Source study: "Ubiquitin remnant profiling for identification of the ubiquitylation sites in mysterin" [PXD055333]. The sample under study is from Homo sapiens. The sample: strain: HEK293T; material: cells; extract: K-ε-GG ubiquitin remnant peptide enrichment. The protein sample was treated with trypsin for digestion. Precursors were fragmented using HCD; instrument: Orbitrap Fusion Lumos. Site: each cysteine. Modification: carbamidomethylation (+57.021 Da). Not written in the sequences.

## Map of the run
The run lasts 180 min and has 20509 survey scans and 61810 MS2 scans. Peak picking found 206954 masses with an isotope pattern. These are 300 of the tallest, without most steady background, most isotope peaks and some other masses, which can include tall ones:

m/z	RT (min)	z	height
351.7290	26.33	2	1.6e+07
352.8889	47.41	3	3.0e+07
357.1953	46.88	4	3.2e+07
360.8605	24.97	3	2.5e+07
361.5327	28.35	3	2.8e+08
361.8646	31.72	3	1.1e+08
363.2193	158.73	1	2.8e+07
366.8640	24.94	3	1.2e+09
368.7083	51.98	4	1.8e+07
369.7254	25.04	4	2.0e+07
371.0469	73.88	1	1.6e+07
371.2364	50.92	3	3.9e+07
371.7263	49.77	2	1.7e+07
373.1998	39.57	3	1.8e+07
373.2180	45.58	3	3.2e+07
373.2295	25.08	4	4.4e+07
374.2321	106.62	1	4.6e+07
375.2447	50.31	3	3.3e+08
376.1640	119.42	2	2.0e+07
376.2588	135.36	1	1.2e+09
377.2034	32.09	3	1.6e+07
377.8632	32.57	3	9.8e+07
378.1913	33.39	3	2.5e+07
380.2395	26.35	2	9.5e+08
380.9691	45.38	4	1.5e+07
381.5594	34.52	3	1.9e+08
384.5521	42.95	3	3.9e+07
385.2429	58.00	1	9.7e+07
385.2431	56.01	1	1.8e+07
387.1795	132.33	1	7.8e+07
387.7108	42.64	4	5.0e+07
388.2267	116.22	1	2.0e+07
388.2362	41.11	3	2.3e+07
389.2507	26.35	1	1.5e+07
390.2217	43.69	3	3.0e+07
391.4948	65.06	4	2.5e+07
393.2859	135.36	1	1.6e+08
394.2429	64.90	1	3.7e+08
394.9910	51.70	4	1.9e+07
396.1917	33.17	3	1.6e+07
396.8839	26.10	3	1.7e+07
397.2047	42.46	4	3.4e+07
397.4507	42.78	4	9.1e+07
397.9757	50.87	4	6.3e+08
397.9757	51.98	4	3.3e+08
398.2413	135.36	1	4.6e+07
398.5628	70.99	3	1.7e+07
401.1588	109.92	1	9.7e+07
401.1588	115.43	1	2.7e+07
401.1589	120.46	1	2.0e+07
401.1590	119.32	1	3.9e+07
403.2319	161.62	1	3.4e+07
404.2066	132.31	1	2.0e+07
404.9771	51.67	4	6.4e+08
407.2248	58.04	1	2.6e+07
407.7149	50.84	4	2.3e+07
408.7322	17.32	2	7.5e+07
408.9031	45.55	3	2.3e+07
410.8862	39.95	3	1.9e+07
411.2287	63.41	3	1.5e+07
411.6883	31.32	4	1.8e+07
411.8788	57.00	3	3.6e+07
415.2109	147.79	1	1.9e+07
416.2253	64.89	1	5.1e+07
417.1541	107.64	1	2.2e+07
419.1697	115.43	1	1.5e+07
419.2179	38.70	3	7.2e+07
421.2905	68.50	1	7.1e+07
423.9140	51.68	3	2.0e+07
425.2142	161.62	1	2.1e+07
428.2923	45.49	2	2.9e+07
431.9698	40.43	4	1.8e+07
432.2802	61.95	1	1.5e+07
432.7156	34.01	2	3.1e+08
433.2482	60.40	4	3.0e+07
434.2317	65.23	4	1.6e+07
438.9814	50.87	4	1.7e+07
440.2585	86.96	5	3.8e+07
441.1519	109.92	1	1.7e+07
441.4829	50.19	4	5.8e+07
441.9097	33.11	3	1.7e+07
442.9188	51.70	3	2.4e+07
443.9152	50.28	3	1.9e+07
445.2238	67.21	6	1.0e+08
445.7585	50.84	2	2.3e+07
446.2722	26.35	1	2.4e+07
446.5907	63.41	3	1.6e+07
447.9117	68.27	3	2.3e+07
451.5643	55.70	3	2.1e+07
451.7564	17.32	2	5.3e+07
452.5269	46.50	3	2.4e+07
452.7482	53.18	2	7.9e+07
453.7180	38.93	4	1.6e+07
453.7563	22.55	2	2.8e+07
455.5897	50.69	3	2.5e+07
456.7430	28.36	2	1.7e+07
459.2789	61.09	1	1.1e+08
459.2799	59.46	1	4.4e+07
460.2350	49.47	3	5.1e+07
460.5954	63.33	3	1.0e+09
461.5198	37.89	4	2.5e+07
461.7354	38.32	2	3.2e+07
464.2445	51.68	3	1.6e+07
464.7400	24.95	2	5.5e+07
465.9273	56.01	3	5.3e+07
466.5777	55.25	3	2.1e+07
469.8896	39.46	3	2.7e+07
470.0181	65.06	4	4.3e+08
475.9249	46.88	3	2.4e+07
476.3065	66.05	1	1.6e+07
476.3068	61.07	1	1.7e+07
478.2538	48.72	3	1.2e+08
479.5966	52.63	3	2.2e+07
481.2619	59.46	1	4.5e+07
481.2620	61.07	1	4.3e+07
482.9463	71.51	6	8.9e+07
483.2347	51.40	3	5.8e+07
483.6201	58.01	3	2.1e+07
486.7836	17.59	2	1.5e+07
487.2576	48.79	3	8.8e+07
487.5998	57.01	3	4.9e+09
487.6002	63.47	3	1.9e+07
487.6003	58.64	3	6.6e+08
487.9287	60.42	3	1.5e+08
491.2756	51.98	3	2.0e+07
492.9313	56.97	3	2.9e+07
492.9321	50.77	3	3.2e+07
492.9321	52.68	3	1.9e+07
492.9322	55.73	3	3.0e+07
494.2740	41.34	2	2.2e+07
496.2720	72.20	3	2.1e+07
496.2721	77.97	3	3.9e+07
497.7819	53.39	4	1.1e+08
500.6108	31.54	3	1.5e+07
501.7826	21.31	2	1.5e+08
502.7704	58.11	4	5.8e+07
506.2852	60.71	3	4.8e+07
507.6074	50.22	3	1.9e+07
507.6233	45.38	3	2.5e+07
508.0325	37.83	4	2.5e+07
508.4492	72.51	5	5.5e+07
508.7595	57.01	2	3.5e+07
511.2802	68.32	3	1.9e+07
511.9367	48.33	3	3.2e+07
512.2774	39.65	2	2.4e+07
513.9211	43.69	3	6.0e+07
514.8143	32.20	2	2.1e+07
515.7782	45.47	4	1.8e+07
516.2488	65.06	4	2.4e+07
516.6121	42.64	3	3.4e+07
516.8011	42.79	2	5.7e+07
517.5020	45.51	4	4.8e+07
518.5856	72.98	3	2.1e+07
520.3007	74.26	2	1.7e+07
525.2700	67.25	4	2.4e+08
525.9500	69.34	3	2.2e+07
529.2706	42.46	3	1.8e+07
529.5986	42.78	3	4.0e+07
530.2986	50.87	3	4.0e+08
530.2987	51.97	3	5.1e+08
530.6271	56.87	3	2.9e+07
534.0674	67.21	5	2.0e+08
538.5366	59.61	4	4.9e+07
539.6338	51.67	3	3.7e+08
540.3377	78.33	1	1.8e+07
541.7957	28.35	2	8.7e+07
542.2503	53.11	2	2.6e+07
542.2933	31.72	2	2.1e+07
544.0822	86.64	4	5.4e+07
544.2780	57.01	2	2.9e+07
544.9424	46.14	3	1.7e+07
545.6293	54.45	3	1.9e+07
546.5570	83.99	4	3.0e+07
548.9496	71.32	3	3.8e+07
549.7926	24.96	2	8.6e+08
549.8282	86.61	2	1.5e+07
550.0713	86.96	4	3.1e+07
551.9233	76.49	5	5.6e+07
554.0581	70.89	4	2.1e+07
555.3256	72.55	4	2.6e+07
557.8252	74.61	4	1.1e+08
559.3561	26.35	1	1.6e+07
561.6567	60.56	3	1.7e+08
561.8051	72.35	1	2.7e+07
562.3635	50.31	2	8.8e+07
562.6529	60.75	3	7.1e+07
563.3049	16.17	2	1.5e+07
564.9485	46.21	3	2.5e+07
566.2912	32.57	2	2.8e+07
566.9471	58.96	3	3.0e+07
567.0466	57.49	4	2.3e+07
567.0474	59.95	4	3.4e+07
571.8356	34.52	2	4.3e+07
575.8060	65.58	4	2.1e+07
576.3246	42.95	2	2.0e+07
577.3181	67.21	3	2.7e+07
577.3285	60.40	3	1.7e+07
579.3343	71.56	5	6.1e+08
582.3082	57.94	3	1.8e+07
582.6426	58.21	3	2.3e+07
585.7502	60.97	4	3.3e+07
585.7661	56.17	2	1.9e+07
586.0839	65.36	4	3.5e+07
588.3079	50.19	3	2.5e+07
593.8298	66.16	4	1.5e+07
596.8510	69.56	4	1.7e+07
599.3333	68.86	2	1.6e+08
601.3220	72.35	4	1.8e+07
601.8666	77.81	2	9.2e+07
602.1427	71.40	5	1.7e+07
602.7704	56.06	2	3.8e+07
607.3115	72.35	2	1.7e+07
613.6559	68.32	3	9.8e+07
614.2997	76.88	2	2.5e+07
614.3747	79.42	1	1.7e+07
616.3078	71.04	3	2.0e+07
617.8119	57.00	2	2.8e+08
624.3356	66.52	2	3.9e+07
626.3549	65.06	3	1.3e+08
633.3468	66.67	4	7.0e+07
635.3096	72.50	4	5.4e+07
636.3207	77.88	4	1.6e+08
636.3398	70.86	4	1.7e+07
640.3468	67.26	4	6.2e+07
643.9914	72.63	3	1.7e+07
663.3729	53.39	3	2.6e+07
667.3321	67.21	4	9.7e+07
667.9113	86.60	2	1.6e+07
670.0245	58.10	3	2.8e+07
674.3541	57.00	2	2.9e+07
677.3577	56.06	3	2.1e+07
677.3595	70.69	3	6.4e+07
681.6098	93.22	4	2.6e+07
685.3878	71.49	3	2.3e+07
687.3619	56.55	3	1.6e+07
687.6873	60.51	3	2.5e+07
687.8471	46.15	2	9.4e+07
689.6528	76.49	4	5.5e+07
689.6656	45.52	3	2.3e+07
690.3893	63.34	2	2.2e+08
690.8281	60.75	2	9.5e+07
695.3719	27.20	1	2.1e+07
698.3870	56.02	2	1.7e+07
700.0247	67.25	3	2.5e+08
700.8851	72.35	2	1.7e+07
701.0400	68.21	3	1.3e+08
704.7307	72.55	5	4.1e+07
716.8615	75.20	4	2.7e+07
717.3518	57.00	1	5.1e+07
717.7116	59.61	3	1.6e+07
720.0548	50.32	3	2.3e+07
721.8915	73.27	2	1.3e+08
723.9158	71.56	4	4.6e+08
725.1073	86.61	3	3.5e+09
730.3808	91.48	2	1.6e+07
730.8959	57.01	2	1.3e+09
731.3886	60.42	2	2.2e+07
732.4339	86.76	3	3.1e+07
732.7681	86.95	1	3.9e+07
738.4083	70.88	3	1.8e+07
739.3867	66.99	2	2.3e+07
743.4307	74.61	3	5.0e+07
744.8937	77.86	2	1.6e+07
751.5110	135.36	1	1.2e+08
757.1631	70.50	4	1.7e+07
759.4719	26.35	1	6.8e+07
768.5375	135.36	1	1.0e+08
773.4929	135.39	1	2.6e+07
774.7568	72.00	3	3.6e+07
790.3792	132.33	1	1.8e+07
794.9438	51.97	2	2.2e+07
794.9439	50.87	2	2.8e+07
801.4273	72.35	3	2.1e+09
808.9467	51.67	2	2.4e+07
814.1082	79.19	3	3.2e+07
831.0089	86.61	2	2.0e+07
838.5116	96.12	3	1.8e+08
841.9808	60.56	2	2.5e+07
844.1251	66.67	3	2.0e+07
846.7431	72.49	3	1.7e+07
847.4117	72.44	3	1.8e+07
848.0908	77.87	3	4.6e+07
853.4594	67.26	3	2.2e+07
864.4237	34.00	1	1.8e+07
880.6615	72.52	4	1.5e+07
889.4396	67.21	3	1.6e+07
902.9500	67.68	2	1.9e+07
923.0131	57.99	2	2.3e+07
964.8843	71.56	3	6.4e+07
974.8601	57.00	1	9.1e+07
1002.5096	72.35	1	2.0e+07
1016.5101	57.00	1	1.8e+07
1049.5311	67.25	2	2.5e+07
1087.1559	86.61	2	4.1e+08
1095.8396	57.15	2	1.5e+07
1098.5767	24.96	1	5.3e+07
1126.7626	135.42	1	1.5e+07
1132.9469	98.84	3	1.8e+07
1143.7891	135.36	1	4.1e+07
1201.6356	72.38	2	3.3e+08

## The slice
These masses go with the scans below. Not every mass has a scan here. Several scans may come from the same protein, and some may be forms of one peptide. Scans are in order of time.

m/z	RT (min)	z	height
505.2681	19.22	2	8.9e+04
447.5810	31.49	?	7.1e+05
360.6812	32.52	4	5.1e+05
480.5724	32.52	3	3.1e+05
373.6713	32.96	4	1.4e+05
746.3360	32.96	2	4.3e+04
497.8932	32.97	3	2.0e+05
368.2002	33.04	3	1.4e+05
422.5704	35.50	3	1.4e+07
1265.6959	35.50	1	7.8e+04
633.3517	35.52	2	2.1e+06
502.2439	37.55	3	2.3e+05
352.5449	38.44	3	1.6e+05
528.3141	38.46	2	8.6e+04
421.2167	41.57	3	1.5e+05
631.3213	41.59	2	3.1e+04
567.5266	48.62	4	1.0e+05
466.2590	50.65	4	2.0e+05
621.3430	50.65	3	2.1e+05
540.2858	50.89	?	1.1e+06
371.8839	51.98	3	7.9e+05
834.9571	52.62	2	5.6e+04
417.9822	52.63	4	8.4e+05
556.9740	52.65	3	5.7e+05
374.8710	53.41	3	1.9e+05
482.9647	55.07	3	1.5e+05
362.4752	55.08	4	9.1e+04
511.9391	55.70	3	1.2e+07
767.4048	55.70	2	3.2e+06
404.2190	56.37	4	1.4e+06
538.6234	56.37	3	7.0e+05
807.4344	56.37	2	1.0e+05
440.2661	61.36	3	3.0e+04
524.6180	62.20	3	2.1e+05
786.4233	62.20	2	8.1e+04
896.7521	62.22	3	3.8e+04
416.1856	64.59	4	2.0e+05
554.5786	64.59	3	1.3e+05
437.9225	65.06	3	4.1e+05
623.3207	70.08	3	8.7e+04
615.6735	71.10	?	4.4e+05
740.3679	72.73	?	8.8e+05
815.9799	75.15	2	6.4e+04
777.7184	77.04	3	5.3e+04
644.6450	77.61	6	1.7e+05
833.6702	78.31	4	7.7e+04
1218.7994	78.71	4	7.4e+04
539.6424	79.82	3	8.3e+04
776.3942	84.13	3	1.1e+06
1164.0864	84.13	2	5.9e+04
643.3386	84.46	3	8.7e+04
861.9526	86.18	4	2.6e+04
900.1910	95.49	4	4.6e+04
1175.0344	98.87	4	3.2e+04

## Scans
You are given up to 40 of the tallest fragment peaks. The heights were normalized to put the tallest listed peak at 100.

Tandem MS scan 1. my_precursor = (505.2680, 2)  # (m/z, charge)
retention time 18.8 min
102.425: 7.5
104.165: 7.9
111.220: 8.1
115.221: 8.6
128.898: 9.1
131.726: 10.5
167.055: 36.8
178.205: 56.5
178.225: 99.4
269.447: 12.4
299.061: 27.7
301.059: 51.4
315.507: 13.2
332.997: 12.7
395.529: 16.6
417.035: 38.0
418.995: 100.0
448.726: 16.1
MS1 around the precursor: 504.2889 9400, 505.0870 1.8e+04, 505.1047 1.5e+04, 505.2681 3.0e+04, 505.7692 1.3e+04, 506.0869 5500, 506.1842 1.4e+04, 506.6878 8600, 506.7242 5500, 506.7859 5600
Fragment annotation: -
Top candidate: unidentified

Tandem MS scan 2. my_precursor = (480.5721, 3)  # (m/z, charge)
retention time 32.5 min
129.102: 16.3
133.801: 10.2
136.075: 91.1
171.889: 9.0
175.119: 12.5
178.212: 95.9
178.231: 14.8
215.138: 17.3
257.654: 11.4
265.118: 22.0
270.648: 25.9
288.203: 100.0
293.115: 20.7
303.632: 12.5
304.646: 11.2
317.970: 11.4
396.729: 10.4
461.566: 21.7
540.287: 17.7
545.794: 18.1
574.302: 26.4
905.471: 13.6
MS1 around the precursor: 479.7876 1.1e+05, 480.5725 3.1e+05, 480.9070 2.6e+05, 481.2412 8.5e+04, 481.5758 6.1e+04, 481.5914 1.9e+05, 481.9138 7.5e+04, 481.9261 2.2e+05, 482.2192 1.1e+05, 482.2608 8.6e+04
Fragment annotation: y1 175.12; y2 288.20; y4 540.29; y4(2+) 270.65; y8(2+) 574.30; b2 293.12; a2 265.12; Imm-Y 136.08
Top candidate: YEK(+114.04)EVHHDIR
Chance of being right: 99%
Protein: Coxsackievirus and adenovirus receptor (CXADR, P78310)

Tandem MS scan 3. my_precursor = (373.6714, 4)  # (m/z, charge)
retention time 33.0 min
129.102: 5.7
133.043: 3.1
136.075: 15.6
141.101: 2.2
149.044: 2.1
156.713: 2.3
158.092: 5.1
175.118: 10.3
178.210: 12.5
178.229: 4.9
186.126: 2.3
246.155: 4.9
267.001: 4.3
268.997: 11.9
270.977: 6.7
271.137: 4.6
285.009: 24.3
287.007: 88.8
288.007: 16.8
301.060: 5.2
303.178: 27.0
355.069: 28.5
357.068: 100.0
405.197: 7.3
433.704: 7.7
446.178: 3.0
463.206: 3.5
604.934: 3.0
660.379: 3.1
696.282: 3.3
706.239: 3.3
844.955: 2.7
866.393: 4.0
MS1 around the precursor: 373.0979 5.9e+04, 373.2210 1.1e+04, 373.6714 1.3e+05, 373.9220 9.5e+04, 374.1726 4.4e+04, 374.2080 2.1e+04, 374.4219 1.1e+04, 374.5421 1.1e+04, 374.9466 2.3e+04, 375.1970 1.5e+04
Fragment annotation: y1 175.12; y2 246.16; y3 303.18; y4 463.21; b6 866.39; b6(2+) 433.70; y1-17 158.09; y4-17 446.18; Imm-C(cam) 133.04; Imm-Y 136.08
Top candidate: LK(+114.04)EHEDYCGAR
Chance of being right: 99%
Protein: TRAF-type zinc finger domain-containing protein 1 (TRAFD1, O14545)

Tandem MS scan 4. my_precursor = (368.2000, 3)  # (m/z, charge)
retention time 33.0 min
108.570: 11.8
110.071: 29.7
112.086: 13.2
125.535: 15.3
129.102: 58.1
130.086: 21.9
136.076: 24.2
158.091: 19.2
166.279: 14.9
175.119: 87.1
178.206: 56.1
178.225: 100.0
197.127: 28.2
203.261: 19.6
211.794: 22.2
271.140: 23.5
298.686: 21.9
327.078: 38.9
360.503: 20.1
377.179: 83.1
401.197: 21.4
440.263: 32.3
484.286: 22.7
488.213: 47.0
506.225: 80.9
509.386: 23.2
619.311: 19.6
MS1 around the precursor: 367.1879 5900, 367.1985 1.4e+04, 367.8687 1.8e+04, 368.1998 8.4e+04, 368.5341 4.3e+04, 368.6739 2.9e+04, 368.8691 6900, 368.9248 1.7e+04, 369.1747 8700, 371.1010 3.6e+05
Fragment annotation: y1 175.12; y3 377.18; y4 506.23; y5 619.31; b3 484.29; y1-17 158.09; y4-18 488.21; Imm-R-17 112.09
Top candidate: IK(+114.04)QIESDR
Chance of being right: 98%
Protein: Borealin (CDCA8, Q53HL2)

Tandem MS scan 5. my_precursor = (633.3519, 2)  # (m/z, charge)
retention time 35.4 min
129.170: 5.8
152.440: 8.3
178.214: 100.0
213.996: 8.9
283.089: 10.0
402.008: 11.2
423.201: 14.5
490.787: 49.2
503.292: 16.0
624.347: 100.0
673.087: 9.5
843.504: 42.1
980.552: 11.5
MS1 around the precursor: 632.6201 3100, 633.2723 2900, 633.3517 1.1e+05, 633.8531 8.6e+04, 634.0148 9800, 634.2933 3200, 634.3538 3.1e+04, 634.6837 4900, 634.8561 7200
Fragment annotation: y3 503.29; y7 843.50; y8 980.55; y8(2+) 490.79; b4 423.20; p-18(2+) 624.35
Top candidate: EGVHGGLINK(+114.04)K
Chance of being right: 85%
Not ruled out: something else 15%
Protein: Profilin-1 (PFN1, P07737)

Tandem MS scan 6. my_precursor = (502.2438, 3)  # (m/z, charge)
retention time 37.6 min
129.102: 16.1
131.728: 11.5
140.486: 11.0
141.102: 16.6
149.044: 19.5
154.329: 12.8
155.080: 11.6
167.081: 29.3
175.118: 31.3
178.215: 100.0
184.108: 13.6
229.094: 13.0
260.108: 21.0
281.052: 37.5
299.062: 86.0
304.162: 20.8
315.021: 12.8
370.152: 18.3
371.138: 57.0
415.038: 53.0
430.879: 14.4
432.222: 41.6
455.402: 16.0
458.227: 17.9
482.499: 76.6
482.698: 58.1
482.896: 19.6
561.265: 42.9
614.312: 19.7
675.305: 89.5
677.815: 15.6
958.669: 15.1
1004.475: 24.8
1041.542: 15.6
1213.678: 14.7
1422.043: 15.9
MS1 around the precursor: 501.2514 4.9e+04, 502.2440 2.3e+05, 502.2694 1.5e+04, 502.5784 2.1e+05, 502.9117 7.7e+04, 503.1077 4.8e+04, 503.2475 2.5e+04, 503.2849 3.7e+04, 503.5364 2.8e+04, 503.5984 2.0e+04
Fragment annotation: y1 175.12; y2 304.16; y3 432.22; y4 561.27; y5 675.31; y7 1004.48; b2 260.11; y9-18(2+) 614.31; b3-18 370.15; b3-17 371.14
Top candidate: QMQLSK(+114.04)NEQER
Chance of being right: 99%
Protein: Solute carrier family 12 member 7 (SLC12A7, Q9Y666)

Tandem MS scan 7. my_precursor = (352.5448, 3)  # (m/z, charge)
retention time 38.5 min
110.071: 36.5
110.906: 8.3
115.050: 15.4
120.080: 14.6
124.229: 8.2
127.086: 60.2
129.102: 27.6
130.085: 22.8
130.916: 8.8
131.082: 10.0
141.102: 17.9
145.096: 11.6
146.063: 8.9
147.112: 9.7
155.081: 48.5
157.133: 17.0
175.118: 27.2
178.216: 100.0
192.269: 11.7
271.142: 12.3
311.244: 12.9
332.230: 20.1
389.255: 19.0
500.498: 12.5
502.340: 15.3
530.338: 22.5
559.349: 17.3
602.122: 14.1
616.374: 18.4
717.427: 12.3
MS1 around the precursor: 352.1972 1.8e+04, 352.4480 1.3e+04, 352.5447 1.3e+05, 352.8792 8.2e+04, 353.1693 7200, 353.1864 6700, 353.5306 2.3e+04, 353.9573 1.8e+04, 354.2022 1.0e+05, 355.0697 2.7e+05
Fragment annotation: y1 147.11; y2 389.26; y3 502.34; y4 559.35; y5 616.37; y6 717.43; b2 155.08; y1-18 129.10; y1-17 130.09; a2 127.09
Top candidate: GPLATGGIK(+114.04)K
Chance of being right: 99%
Protein: Translation machinery-associated protein 7B (TMA7B, A0A024R1R8) (or a close relative)

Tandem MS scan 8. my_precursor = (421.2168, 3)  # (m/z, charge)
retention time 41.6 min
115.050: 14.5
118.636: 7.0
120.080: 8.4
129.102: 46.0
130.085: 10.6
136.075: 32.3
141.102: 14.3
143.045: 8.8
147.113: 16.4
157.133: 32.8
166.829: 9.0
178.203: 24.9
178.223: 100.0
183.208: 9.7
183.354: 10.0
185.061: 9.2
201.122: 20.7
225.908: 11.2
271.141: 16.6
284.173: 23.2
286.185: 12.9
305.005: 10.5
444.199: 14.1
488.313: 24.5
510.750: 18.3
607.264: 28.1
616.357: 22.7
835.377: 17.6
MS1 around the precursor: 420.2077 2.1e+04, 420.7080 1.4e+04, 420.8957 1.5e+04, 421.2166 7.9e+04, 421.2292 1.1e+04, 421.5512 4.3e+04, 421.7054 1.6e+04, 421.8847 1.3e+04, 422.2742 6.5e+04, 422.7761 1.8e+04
Fragment annotation: y1 147.11; y2 284.17; y3 444.20; y4 607.26; y6 835.38; y1-18 129.10; y1-17 130.09; a2 157.13; Imm-Y 136.08
Top candidate: ALK(+114.04)DLYCHK
Chance of being right: 95%
Protein: Cyclic AMP-responsive element-binding protein 1 (CREB1, P16220) (or a close relative)

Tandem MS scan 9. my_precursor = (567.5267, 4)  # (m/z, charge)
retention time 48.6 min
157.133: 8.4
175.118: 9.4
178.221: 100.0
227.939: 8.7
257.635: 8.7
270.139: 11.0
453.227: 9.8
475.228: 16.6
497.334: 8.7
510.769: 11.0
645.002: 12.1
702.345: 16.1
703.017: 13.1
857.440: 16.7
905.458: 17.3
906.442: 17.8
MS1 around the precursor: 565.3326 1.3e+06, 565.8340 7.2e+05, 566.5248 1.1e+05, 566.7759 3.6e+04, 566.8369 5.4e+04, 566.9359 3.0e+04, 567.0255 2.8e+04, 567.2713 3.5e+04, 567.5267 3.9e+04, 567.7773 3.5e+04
Fragment annotation: y1 175.12; y4 475.23; y8 905.46; y8(2+) 453.23
Top candidate: YGDYNK(+114.04)EIHKPGYLANDR
Chance of being right: 35%
Not ruled out: YGDYNKEIHK(+114.04)PGYLANDR 25%; something else 40%
The peaks do not settle the modification site.
Protein: Radixin (RDX, P35241), if the peptide is right

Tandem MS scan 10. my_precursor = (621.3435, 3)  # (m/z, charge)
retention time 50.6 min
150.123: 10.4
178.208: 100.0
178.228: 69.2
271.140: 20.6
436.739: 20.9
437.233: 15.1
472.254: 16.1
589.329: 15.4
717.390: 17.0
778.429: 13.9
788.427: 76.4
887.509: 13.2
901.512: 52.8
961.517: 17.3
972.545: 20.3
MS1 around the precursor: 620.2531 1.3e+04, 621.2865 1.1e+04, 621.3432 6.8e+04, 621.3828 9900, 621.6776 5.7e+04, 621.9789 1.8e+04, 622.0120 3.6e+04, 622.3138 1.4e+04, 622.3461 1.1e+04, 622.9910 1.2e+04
Fragment annotation: y4 589.33; y5 717.39; y6 788.43; y7 901.51; y8 972.55; b8 961.52; b7-18(2+) 436.74; b7-17(2+) 437.23; b8-18(2+) 472.25
Top candidate: VK(+114.04)VTFNSALAQK(+114.04)EAK
Chance of being right: 30%
Not ruled out: something else 70%
Protein: Integral membrane protein 2B (ITM2B, Q9Y287), if the peptide is right

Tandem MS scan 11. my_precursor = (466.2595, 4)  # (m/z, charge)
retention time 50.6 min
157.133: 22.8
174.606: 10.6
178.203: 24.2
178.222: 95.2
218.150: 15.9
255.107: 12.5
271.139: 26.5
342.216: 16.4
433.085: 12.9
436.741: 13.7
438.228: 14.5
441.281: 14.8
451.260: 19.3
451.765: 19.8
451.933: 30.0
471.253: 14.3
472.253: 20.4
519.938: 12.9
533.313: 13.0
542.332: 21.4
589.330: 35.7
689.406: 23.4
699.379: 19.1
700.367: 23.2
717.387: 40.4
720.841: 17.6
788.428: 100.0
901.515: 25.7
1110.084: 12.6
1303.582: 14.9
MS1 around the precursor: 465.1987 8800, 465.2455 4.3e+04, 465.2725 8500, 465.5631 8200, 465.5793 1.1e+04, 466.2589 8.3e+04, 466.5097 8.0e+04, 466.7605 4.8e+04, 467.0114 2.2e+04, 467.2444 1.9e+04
Fragment annotation: y2 218.15; y4 589.33; y5 717.39; y6 788.43; y7 901.52; y7(2+) 451.26; b2 342.22; b3 441.28; b4 542.33; b5 689.41; y5-18 699.38; y5-17 700.37; b7-18(2+) 436.74; b8-18(2+) 472.25; y7(2+) 13C 451.77
Top candidate: VK(+114.04)VTFNSALAQK(+114.04)EAK
Chance of being right: 85%
Not ruled out: something else 15%
Protein: Integral membrane protein 2B (ITM2B, Q9Y287)

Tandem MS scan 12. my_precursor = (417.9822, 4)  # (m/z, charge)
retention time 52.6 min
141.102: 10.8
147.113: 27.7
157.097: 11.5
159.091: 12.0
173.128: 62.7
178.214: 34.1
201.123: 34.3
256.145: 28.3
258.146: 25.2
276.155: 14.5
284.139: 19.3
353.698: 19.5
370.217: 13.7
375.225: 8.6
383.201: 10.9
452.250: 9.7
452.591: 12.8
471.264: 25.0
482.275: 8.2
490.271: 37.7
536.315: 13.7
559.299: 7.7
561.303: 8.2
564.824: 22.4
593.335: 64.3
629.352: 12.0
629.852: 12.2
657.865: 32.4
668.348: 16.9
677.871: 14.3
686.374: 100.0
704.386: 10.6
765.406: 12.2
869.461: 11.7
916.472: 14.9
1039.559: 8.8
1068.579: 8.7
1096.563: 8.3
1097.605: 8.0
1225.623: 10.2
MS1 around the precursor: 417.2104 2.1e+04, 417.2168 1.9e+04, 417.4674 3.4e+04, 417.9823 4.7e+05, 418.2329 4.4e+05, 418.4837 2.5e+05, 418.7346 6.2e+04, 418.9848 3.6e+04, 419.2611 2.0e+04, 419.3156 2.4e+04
Fragment annotation: y1 147.11; y2 276.16; y3 375.23; y5 704.39; y7 916.47; y9(2+) 593.34; y10(2+) 686.37; y11(3+) 490.27; b2 201.12; y2-18 258.15; a2 173.13; internal PW-28 256.15; internal PW 284.14; internal IRPD 482.28; internal PWIRPD 765.41; Imm-W 159.09
Top candidate: LSPWIRPDSK(+114.04)VEK
Chance of being right: 99%
Protein: Protein arginine N-methyltransferase 5 (PRMT5, O14744)

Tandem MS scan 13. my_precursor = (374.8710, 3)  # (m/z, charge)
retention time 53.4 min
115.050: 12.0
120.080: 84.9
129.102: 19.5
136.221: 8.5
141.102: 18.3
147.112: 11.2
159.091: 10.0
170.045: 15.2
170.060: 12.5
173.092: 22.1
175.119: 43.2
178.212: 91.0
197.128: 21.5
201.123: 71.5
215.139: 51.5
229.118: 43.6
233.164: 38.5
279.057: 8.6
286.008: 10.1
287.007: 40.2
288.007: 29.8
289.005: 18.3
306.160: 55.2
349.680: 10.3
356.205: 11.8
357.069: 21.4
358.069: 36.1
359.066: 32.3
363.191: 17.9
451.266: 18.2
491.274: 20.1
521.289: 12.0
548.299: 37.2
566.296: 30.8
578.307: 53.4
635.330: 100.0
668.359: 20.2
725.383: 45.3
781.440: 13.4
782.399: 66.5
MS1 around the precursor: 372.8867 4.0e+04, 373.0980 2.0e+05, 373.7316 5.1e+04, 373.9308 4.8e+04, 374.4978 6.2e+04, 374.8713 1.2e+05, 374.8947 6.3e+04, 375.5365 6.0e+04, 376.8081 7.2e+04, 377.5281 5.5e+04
Fragment annotation: -
Top candidate: no reliable match

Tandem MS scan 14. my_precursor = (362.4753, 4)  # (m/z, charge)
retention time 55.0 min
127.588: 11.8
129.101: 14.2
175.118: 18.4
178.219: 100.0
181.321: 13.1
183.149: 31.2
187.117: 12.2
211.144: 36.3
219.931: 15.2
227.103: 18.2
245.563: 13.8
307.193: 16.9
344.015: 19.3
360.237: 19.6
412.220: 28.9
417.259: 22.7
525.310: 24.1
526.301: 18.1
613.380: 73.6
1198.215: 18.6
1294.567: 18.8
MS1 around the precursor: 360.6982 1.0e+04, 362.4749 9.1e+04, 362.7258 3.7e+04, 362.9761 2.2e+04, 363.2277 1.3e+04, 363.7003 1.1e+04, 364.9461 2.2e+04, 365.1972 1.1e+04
Fragment annotation: y1 175.12; y2 417.26; y4 613.38; y4(2+) 307.19; b4 412.22; b5 525.31
Top candidate: KGPELPLVPVK(+114.04)R
Chance of being right: 90%
Protein: U5 small nuclear ribonucleoprotein 40 kDa protein (SNRNP40, Q96DI7)

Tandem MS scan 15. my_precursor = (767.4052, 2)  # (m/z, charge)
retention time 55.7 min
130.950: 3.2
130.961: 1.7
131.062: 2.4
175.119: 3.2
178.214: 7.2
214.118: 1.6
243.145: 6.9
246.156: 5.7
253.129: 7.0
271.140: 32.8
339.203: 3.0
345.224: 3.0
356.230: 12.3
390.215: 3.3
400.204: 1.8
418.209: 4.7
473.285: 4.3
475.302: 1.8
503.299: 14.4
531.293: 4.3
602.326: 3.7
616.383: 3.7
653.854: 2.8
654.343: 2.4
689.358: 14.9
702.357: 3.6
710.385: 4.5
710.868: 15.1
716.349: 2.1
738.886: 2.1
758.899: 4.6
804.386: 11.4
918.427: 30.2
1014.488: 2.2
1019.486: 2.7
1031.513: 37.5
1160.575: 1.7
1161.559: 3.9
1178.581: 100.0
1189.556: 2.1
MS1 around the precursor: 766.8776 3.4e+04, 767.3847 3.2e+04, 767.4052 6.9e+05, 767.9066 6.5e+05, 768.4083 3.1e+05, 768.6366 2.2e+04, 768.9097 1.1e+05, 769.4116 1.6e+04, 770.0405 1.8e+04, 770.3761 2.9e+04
Fragment annotation: y1 175.12; y2 246.16; y3 345.22; y4 473.29; y5 602.33; y6 689.36; y7 804.39; y8 918.43; y9 1031.51; y10 1178.58; y11(2+) 710.87; b2 356.23; b3 503.30; b4 616.38; y9-17 1014.49; y10-18 1160.58; y10-17 1161.56; y11-17(2+) 702.36; b2-17 339.20; a3 475.30; p-17(2+) 758.90; internal K(+114.04)F 390.22
Top candidate: LK(+114.04)FLNDSEQVAR
Chance of being right: 99%
Protein: Transmembrane and ubiquitin-like domain-containing protein 1 (TMUB1, Q9BVT8)

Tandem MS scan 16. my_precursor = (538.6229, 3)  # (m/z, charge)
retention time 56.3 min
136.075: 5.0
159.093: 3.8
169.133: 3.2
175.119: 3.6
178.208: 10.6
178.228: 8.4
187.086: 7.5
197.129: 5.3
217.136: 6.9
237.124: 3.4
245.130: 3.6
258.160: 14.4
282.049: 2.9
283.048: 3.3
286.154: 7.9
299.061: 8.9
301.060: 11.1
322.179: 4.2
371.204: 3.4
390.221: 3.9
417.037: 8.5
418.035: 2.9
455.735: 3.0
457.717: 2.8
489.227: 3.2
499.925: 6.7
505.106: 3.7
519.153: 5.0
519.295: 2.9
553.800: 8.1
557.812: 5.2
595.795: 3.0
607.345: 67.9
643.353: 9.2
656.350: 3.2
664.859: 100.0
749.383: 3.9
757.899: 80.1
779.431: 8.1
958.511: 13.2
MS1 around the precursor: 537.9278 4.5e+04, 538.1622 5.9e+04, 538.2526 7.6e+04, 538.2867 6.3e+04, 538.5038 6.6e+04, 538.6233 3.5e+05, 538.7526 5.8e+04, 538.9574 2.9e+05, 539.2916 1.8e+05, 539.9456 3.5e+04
Fragment annotation: y1 175.12; y4 643.35; y4(2+) 322.18; y7 958.51; y8(2+) 557.81; y9(2+) 607.35; y10(2+) 664.86; y11(2+) 757.90; b2 286.15; b5 656.35; y11-17(2+) 749.38; a2 258.16; internal PF 245.13; internal DVR 371.20; Imm-W 159.09
Top candidate: VWDVRPFAPK(+114.04)ER
Chance of being right: 99%
Protein: U5 small nuclear ribonucleoprotein 40 kDa protein (SNRNP40, Q96DI7)

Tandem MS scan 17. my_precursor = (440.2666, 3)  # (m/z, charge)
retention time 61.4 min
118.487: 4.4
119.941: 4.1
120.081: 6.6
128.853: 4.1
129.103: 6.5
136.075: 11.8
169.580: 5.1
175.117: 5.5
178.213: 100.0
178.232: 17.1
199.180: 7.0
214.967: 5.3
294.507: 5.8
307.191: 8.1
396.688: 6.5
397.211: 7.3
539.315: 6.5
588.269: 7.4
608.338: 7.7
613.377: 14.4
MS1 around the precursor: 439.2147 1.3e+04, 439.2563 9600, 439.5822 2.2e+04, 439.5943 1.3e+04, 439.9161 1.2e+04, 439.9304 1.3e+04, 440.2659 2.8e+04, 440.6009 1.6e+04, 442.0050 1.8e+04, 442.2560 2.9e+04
Against scan 14, this peptide measures about 128.09 Da lighter. Recurring here: scan 14's y1, y4 and y4(2+). Shifted by that mass: scan 14's b5 to 397.21 (b4 here).
Fragment annotation: y1 175.12; y4 613.38; y4(2+) 307.19; b4 397.21
Top candidate: GPELPLVPVK(+114.04)R
Chance of being right: 90%
Protein: U5 small nuclear ribonucleoprotein 40 kDa protein (SNRNP40, Q96DI7)

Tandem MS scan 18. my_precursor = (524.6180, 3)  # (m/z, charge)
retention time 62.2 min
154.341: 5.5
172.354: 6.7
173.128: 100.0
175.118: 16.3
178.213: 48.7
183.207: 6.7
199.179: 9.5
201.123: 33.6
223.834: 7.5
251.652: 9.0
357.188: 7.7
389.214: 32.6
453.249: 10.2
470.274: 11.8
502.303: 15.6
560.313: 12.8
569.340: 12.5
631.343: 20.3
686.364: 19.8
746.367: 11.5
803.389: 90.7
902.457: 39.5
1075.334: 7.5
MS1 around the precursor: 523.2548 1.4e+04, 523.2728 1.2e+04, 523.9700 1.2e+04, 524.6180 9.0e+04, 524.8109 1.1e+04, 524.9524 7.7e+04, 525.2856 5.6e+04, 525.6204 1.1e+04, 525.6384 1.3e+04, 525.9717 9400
Fragment annotation: y1 175.12; y3 389.21; y4 502.30; y4(2+) 251.65; y5 631.34; y6 746.37; y7 803.39; y8 902.46; y11(2+) 686.36; b2 201.12; a2 173.13; internal NK(+114.04) 357.19; internal LNK(+114.04) 470.27; internal VLNK(+114.04) 569.34
Top candidate: TVLNK(+114.04)VGDEIVDR
Chance of being right: 99%
Protein: Phospholipase D2 (PLD2, O14939)

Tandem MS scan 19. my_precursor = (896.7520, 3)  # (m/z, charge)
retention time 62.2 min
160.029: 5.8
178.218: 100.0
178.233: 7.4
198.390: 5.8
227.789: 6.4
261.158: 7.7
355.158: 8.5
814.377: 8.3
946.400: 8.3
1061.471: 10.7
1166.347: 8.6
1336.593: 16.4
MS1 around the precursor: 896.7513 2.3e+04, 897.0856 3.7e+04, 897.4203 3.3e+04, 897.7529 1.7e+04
Fragment annotation: y2 261.16; y9 1061.47; y11 1336.59; b6 814.38; internal PEQ 355.16
Top candidate: VNDNK(+114.04)EPEQIAFQDEDEAQLNK
Chance of being right: 60%
Not ruled out: something else 40%
Protein: Chromatin assembly factor 1 subunit B (CHAF1B, Q13112), if the peptide is right

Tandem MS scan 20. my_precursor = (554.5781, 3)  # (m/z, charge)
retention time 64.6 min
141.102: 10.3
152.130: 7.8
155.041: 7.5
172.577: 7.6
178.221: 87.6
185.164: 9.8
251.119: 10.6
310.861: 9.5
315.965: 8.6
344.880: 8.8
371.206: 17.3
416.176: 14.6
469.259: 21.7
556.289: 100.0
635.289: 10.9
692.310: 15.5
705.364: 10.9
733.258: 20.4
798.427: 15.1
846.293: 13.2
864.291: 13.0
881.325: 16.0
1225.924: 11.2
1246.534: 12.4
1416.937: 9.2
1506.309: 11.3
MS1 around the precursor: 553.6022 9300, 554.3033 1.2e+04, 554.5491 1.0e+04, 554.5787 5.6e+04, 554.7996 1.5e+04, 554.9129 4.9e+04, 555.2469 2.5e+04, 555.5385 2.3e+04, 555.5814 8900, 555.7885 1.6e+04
Fragment annotation: y3 469.26; y4 556.29; y5 798.43; y9 1246.53; y10(2+) 692.31; b3 416.18; b6 733.26; b7 864.29; b7-18 846.29; a2 251.12
Top candidate: MFHDDSMK(+114.04)SFFR
Chance of being right: 99%
Protein: Chromatin assembly factor 1 subunit B (CHAF1B, Q13112)

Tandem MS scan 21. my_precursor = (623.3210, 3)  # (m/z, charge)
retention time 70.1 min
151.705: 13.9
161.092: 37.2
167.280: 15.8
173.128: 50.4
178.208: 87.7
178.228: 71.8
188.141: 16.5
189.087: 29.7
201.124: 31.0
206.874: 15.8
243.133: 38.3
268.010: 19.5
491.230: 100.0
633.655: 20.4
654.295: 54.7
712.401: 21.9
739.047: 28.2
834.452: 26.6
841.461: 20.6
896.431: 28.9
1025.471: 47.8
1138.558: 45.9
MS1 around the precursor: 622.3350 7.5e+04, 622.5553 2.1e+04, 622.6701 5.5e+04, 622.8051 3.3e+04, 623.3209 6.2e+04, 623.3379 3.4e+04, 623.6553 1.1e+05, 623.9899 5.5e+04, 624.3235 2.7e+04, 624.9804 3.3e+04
Fragment annotation: y4 491.23; y5 654.30; y6 896.43; y7 1025.47; y8 1138.56; b2 189.09; a2 161.09; internal SL-28 173.13; internal SL 201.12; internal LE 243.13
Top candidate: TSLEVSLLEK(+114.04)YPCSK
Chance of being right: 90%
Protein: Proteasome assembly chaperone 1 (PSMG1, O95456)

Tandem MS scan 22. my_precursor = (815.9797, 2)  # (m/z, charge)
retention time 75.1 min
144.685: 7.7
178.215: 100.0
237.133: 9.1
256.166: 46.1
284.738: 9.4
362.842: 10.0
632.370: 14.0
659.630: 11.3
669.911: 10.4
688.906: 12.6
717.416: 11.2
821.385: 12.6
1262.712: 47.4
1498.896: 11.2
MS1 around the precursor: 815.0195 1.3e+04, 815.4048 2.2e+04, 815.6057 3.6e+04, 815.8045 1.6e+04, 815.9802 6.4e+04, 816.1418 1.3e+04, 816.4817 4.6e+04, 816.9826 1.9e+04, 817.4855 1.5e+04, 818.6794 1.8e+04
Fragment annotation: y5 717.42; y10 1262.71; b3 256.17
Top candidate: AAILPTSIFLTNK(+114.04)K
Chance of being right: 55%
Not ruled out: something else 45%
Protein: Protein arginine N-methyltransferase 5 (PRMT5, O14744), if the peptide is right

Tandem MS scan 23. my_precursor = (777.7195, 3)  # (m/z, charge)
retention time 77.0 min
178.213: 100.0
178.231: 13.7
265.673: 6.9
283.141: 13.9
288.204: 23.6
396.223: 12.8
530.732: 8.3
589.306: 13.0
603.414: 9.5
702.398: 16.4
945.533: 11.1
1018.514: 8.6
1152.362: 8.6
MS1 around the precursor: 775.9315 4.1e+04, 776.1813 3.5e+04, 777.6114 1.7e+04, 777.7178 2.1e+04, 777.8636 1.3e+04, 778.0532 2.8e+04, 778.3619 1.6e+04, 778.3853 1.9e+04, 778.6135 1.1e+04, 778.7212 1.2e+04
Fragment annotation: y2 288.20; y4 589.31; y5 702.40; b3 283.14; b4 396.22
Top candidate: GPQLVCTGSDDGTVK(+114.04)LWDIR
Chance of being right: 90%
Protein: U5 small nuclear ribonucleoprotein 40 kDa protein (SNRNP40, Q96DI7)

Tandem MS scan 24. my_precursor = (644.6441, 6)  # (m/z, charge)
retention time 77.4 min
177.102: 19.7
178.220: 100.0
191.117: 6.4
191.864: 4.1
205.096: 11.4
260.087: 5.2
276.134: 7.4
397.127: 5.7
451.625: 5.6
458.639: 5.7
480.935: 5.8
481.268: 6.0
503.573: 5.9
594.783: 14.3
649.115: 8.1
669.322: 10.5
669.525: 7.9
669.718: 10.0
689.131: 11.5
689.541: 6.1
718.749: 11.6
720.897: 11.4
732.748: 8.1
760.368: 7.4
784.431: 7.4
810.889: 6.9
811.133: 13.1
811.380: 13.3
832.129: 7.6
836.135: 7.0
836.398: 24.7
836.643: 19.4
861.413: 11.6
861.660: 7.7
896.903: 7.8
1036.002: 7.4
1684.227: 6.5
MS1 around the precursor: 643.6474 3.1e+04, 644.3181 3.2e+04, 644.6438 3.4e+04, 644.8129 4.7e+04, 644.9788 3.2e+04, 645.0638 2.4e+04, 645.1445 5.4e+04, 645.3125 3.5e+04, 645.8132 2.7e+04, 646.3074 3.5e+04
Fragment annotation: -
Top candidate: unassigned

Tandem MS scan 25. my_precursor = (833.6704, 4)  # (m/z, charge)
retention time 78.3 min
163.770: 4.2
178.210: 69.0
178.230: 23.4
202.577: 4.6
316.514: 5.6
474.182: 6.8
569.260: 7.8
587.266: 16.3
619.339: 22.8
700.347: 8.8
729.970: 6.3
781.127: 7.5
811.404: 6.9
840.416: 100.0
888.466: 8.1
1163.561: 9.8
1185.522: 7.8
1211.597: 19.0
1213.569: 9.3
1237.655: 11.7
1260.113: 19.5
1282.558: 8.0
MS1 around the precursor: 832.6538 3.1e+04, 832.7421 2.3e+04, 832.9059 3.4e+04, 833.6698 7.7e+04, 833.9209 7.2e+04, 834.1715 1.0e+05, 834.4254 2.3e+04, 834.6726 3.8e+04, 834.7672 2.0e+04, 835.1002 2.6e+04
Fragment annotation: y11 1237.66; y11(2+) 619.34; y21(2+) 1211.60; y22(2+) 1260.11; y22(3+) 840.42; b5 474.18; b6 587.27; b7 700.35; b6-18 569.26
Top candidate: SGEEALIIPPDAVAVDCK(+114.04)DPDDVVPVGQRR
Chance of being right: 60%
Not ruled out: something else 40%
Protein: Integral membrane protein 2B (ITM2B, Q9Y287), if the peptide is right

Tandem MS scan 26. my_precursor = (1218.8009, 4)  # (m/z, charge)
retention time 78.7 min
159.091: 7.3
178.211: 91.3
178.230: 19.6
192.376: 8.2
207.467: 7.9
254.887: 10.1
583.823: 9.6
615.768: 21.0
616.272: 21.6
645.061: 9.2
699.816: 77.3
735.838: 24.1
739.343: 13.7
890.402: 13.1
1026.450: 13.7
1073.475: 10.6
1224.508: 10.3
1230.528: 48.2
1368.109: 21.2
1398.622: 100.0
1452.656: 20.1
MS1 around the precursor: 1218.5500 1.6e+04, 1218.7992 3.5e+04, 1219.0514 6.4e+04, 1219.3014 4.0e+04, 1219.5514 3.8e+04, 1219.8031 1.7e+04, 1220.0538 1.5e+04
Fragment annotation: -
Top candidate: unknown

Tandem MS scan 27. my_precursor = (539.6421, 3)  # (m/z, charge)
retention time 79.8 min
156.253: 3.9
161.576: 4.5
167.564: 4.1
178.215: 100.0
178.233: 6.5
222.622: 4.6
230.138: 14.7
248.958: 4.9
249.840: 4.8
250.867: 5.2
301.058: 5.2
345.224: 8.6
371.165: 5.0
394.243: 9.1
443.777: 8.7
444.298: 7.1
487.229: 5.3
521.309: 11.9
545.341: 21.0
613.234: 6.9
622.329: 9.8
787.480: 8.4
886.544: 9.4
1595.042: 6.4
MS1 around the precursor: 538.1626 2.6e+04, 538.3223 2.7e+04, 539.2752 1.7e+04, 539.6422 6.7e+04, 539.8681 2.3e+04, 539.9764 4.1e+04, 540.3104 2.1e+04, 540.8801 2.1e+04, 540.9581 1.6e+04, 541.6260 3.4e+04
Fragment annotation: y3 345.22; y5 545.34; y6 787.48; y6(2+) 394.24; y7 886.54; y7(2+) 443.78
Top candidate: QLFDQVVK(+114.04)TVGLR
Chance of being right: 90%
Protein: Radixin (RDX, P35241)

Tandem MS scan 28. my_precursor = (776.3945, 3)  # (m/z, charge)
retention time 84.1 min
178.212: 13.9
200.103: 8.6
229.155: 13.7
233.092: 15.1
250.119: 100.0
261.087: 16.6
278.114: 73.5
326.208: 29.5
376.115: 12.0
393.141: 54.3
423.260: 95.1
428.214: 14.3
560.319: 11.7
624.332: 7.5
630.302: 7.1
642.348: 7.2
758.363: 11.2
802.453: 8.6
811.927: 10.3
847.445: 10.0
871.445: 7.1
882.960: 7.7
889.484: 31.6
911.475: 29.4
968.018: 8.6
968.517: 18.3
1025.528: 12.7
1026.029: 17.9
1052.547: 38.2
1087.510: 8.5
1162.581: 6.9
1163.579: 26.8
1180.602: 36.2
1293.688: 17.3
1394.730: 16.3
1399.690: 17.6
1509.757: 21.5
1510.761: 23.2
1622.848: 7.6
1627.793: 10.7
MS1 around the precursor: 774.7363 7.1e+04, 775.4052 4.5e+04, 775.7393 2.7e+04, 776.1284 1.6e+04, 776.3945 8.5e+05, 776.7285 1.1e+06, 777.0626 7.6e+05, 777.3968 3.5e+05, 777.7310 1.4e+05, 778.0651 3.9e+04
Fragment annotation: y2 229.16; y3 326.21; y4 423.26; y5 560.32; y6 802.45; y7 889.48; y8 1052.55; y9 1180.60; y10 1293.69; y11 1394.73; y12 1509.76; y13 1622.85; y13(2+) 811.93; y14(2+) 847.45; y15(2+) 882.96; y16(2+) 911.48; y17(2+) 968.02; y18(2+) 1025.53; b2 278.11; b3 393.14; y9-18 1162.58; y9-17 1163.58; b2-17 261.09; b3-17 376.12; a2 250.12; internal GAA 200.10; y17(2+) 13C 968.52; y18(2+) 13C 1026.03; y12 13C 1510.76
Top candidate: NYDIGAALDTIQYSK(+114.04)HPPPL
Chance of being right: 99%
Protein: Sequestosome-1 (SQSTM1, Q13501)

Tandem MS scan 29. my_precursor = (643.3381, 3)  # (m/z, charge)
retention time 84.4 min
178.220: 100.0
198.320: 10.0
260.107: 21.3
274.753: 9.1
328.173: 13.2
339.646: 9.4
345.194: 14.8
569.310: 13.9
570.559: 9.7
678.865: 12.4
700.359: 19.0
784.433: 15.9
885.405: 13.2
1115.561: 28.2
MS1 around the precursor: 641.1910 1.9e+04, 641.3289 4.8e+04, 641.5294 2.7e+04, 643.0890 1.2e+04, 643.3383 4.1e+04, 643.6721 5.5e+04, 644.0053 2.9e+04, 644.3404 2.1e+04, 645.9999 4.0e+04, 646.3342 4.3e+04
Fragment annotation: y10 1115.56; b3 260.11; b6 569.31; b7 700.36
Top candidate: MGAIPVMIPAQSK(+114.04)DGSIV
Chance of being right: 60%
Not ruled out: something else 40%
Protein: Coxsackievirus and adenovirus receptor (CXADR, P78310), if the peptide is right

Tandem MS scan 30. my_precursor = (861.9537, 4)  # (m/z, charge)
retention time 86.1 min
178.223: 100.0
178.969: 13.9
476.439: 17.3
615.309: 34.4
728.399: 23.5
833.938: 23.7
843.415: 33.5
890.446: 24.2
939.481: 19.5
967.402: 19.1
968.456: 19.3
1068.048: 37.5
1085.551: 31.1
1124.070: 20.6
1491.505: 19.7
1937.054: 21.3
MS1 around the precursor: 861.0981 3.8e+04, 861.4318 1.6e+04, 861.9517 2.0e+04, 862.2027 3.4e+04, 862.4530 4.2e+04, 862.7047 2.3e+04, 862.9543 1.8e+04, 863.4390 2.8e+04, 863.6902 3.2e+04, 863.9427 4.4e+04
Fragment annotation: y5 615.31; y6 728.40; y7 843.42; y8 1085.55; b18(2+) 939.48; b21(2+) 1124.07
Top candidate: IANCIVHSTDKGPNSALVQQLIK(+114.04)DLPDEVR
Chance of being right: 60%
Not ruled out: something else 40%
Protein: Serine/threonine-protein phosphatase 6 regulatory subunit 3 (PPP6R3, Q5H9R7), if the peptide is right

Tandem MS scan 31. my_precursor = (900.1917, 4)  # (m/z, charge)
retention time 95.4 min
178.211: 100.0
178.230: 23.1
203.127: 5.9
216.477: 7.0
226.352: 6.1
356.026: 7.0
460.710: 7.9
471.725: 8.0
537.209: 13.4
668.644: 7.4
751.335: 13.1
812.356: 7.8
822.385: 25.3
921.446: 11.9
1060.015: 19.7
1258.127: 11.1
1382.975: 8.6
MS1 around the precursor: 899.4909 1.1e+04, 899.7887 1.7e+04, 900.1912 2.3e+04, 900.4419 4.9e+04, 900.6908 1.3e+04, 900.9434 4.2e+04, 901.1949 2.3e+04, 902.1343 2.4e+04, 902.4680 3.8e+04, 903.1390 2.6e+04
Fragment annotation: y4 537.21; y6 751.34; y7 822.39; y8 921.45; b17(2+) 1060.02
Top candidate: ISIFNEHK(+114.04)SYVQGVTWDPLGQYVATLSCDR
Chance of being right: 60%
Not ruled out: something else 40%
Protein: Chromatin assembly factor 1 subunit B (CHAF1B, Q13112), if the peptide is right

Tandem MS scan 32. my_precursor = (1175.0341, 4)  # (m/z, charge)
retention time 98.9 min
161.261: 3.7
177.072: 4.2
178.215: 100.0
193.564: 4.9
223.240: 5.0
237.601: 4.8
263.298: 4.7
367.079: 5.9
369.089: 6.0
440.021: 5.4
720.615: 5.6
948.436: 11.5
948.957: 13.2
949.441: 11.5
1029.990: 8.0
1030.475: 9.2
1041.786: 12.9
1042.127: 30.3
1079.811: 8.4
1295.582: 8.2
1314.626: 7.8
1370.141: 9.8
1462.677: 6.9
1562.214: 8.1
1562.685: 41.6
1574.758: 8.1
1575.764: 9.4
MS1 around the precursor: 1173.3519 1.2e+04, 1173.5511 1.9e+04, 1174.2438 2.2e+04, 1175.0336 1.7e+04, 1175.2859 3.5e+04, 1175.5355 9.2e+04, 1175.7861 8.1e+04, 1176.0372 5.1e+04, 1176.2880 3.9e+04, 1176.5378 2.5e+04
Fragment annotation: y16(2+) 948.44; y17(2+) 1029.99; y21(2+) 1295.58; y25(3+) 1041.79; b14 1574.76; y25(3+) 13C 1042.13; b14 13C 1575.76
Top candidate: SLSDIK(+114.04)GAADEIM(+15.99)LPCEFCEELYPEELLIDHQTSCNPSR
Chance of being right: 60%
Not ruled out: something else 40%
Protein: TRAF-type zinc finger domain-containing protein 1 (TRAFD1, O14545), if the peptide is right

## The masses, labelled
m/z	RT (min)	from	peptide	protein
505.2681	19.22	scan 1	unassigned	-
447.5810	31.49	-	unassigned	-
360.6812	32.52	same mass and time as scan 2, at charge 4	YEK(+114.04)EVHHDIR	CXADR
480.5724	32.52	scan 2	YEK(+114.04)EVHHDIR	CXADR
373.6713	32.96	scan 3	LK(+114.04)EHEDYCGAR	TRAFD1
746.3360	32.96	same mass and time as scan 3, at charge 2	LK(+114.04)EHEDYCGAR	TRAFD1
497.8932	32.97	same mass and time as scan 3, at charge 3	LK(+114.04)EHEDYCGAR	TRAFD1
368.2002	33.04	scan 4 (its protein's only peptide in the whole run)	IK(+114.04)QIESDR	CDCA8 (rests on one peptide)
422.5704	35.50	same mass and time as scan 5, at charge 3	EGVHGGLINK(+114.04)K	PFN1
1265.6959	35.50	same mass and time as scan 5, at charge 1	EGVHGGLINK(+114.04)K	PFN1
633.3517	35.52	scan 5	EGVHGGLINK(+114.04)K	PFN1
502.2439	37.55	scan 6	QMQLSK(+114.04)NEQER	SLC12A7
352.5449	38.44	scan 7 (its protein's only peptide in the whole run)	GPLATGGIK(+114.04)K	TMA7B (or a close relative) (rests on one peptide)
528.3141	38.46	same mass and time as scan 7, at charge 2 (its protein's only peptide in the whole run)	GPLATGGIK(+114.04)K	TMA7B (or a close relative) (rests on one peptide)
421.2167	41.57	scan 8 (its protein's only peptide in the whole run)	ALK(+114.04)DLYCHK	CREB1 (or a close relative) (rests on one peptide)
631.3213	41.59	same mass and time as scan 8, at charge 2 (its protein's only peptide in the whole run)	ALK(+114.04)DLYCHK	CREB1 (or a close relative) (rests on one peptide)
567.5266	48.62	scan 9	YGDYNK(+114.04)EIHKPGYLANDR (only a guess)	RDX, if the peptide is right
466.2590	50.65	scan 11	VK(+114.04)VTFNSALAQK(+114.04)EAK	ITM2B
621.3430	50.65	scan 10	VK(+114.04)VTFNSALAQK(+114.04)EAK (only a guess)	ITM2B, if the peptide is right
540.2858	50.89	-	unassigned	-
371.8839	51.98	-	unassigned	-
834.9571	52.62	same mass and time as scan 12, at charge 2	LSPWIRPDSK(+114.04)VEK	PRMT5
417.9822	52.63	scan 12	LSPWIRPDSK(+114.04)VEK	PRMT5
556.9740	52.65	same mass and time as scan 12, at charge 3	LSPWIRPDSK(+114.04)VEK	PRMT5
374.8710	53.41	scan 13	unassigned	-
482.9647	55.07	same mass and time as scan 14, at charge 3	KGPELPLVPVK(+114.04)R	SNRNP40
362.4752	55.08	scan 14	KGPELPLVPVK(+114.04)R	SNRNP40
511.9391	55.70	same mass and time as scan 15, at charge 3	LK(+114.04)FLNDSEQVAR	TMUB1
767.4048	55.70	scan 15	LK(+114.04)FLNDSEQVAR	TMUB1
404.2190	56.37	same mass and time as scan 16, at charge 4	VWDVRPFAPK(+114.04)ER	SNRNP40
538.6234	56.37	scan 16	VWDVRPFAPK(+114.04)ER	SNRNP40
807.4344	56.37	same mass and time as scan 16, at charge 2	VWDVRPFAPK(+114.04)ER	SNRNP40
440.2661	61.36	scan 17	GPELPLVPVK(+114.04)R	SNRNP40
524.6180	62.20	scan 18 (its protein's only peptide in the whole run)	TVLNK(+114.04)VGDEIVDR	PLD2 (rests on one peptide)
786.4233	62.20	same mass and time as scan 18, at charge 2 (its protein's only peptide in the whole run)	TVLNK(+114.04)VGDEIVDR	PLD2 (rests on one peptide)
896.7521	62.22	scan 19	VNDNK(+114.04)EPEQIAFQDEDEAQLNK (uncertain)	CHAF1B, if the peptide is right
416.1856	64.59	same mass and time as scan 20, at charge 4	MFHDDSMK(+114.04)SFFR	CHAF1B
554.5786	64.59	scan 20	MFHDDSMK(+114.04)SFFR	CHAF1B
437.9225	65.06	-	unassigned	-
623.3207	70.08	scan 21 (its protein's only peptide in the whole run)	TSLEVSLLEK(+114.04)YPCSK	PSMG1 (rests on one peptide)
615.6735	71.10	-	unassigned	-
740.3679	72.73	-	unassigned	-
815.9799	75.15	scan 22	AAILPTSIFLTNK(+114.04)K (uncertain)	PRMT5, if the peptide is right
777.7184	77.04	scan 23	GPQLVCTGSDDGTVK(+114.04)LWDIR	SNRNP40
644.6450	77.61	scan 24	unassigned	-
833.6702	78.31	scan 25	SGEEALIIPPDAVAVDCK(+114.04)DPDDVVPVGQRR (uncertain)	ITM2B, if the peptide is right
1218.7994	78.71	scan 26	unassigned	-
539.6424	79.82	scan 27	QLFDQVVK(+114.04)TVGLR	RDX
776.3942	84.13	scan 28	NYDIGAALDTIQYSK(+114.04)HPPPL	SQSTM1
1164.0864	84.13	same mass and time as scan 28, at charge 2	NYDIGAALDTIQYSK(+114.04)HPPPL	SQSTM1
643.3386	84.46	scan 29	MGAIPVMIPAQSK(+114.04)DGSIV (uncertain)	CXADR, if the peptide is right
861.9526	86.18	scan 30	IANCIVHSTDKGPNSALVQQLIK(+114.04)DLPDEVR (uncertain)	PPP6R3, if the peptide is right
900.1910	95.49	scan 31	ISIFNEHK(+114.04)SYVQGVTWDPLGQYVATLSCDR (uncertain)	CHAF1B, if the peptide is right
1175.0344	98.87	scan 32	SLSDIK(+114.04)GAADEIM(+15.99)LPCEFCEELYPEELLIDHQTSCNPSR (uncertain)	TRAFD1, if the peptide is right

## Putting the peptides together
- Scans 14, 16, 17 and 23: 4 peptides of U5 small nuclear ribonucleoprotein 40 kDa protein (SNRNP40, Q96DI7). These scans cover residues 8-19, 163-182 and 261-272 of its 357 residues.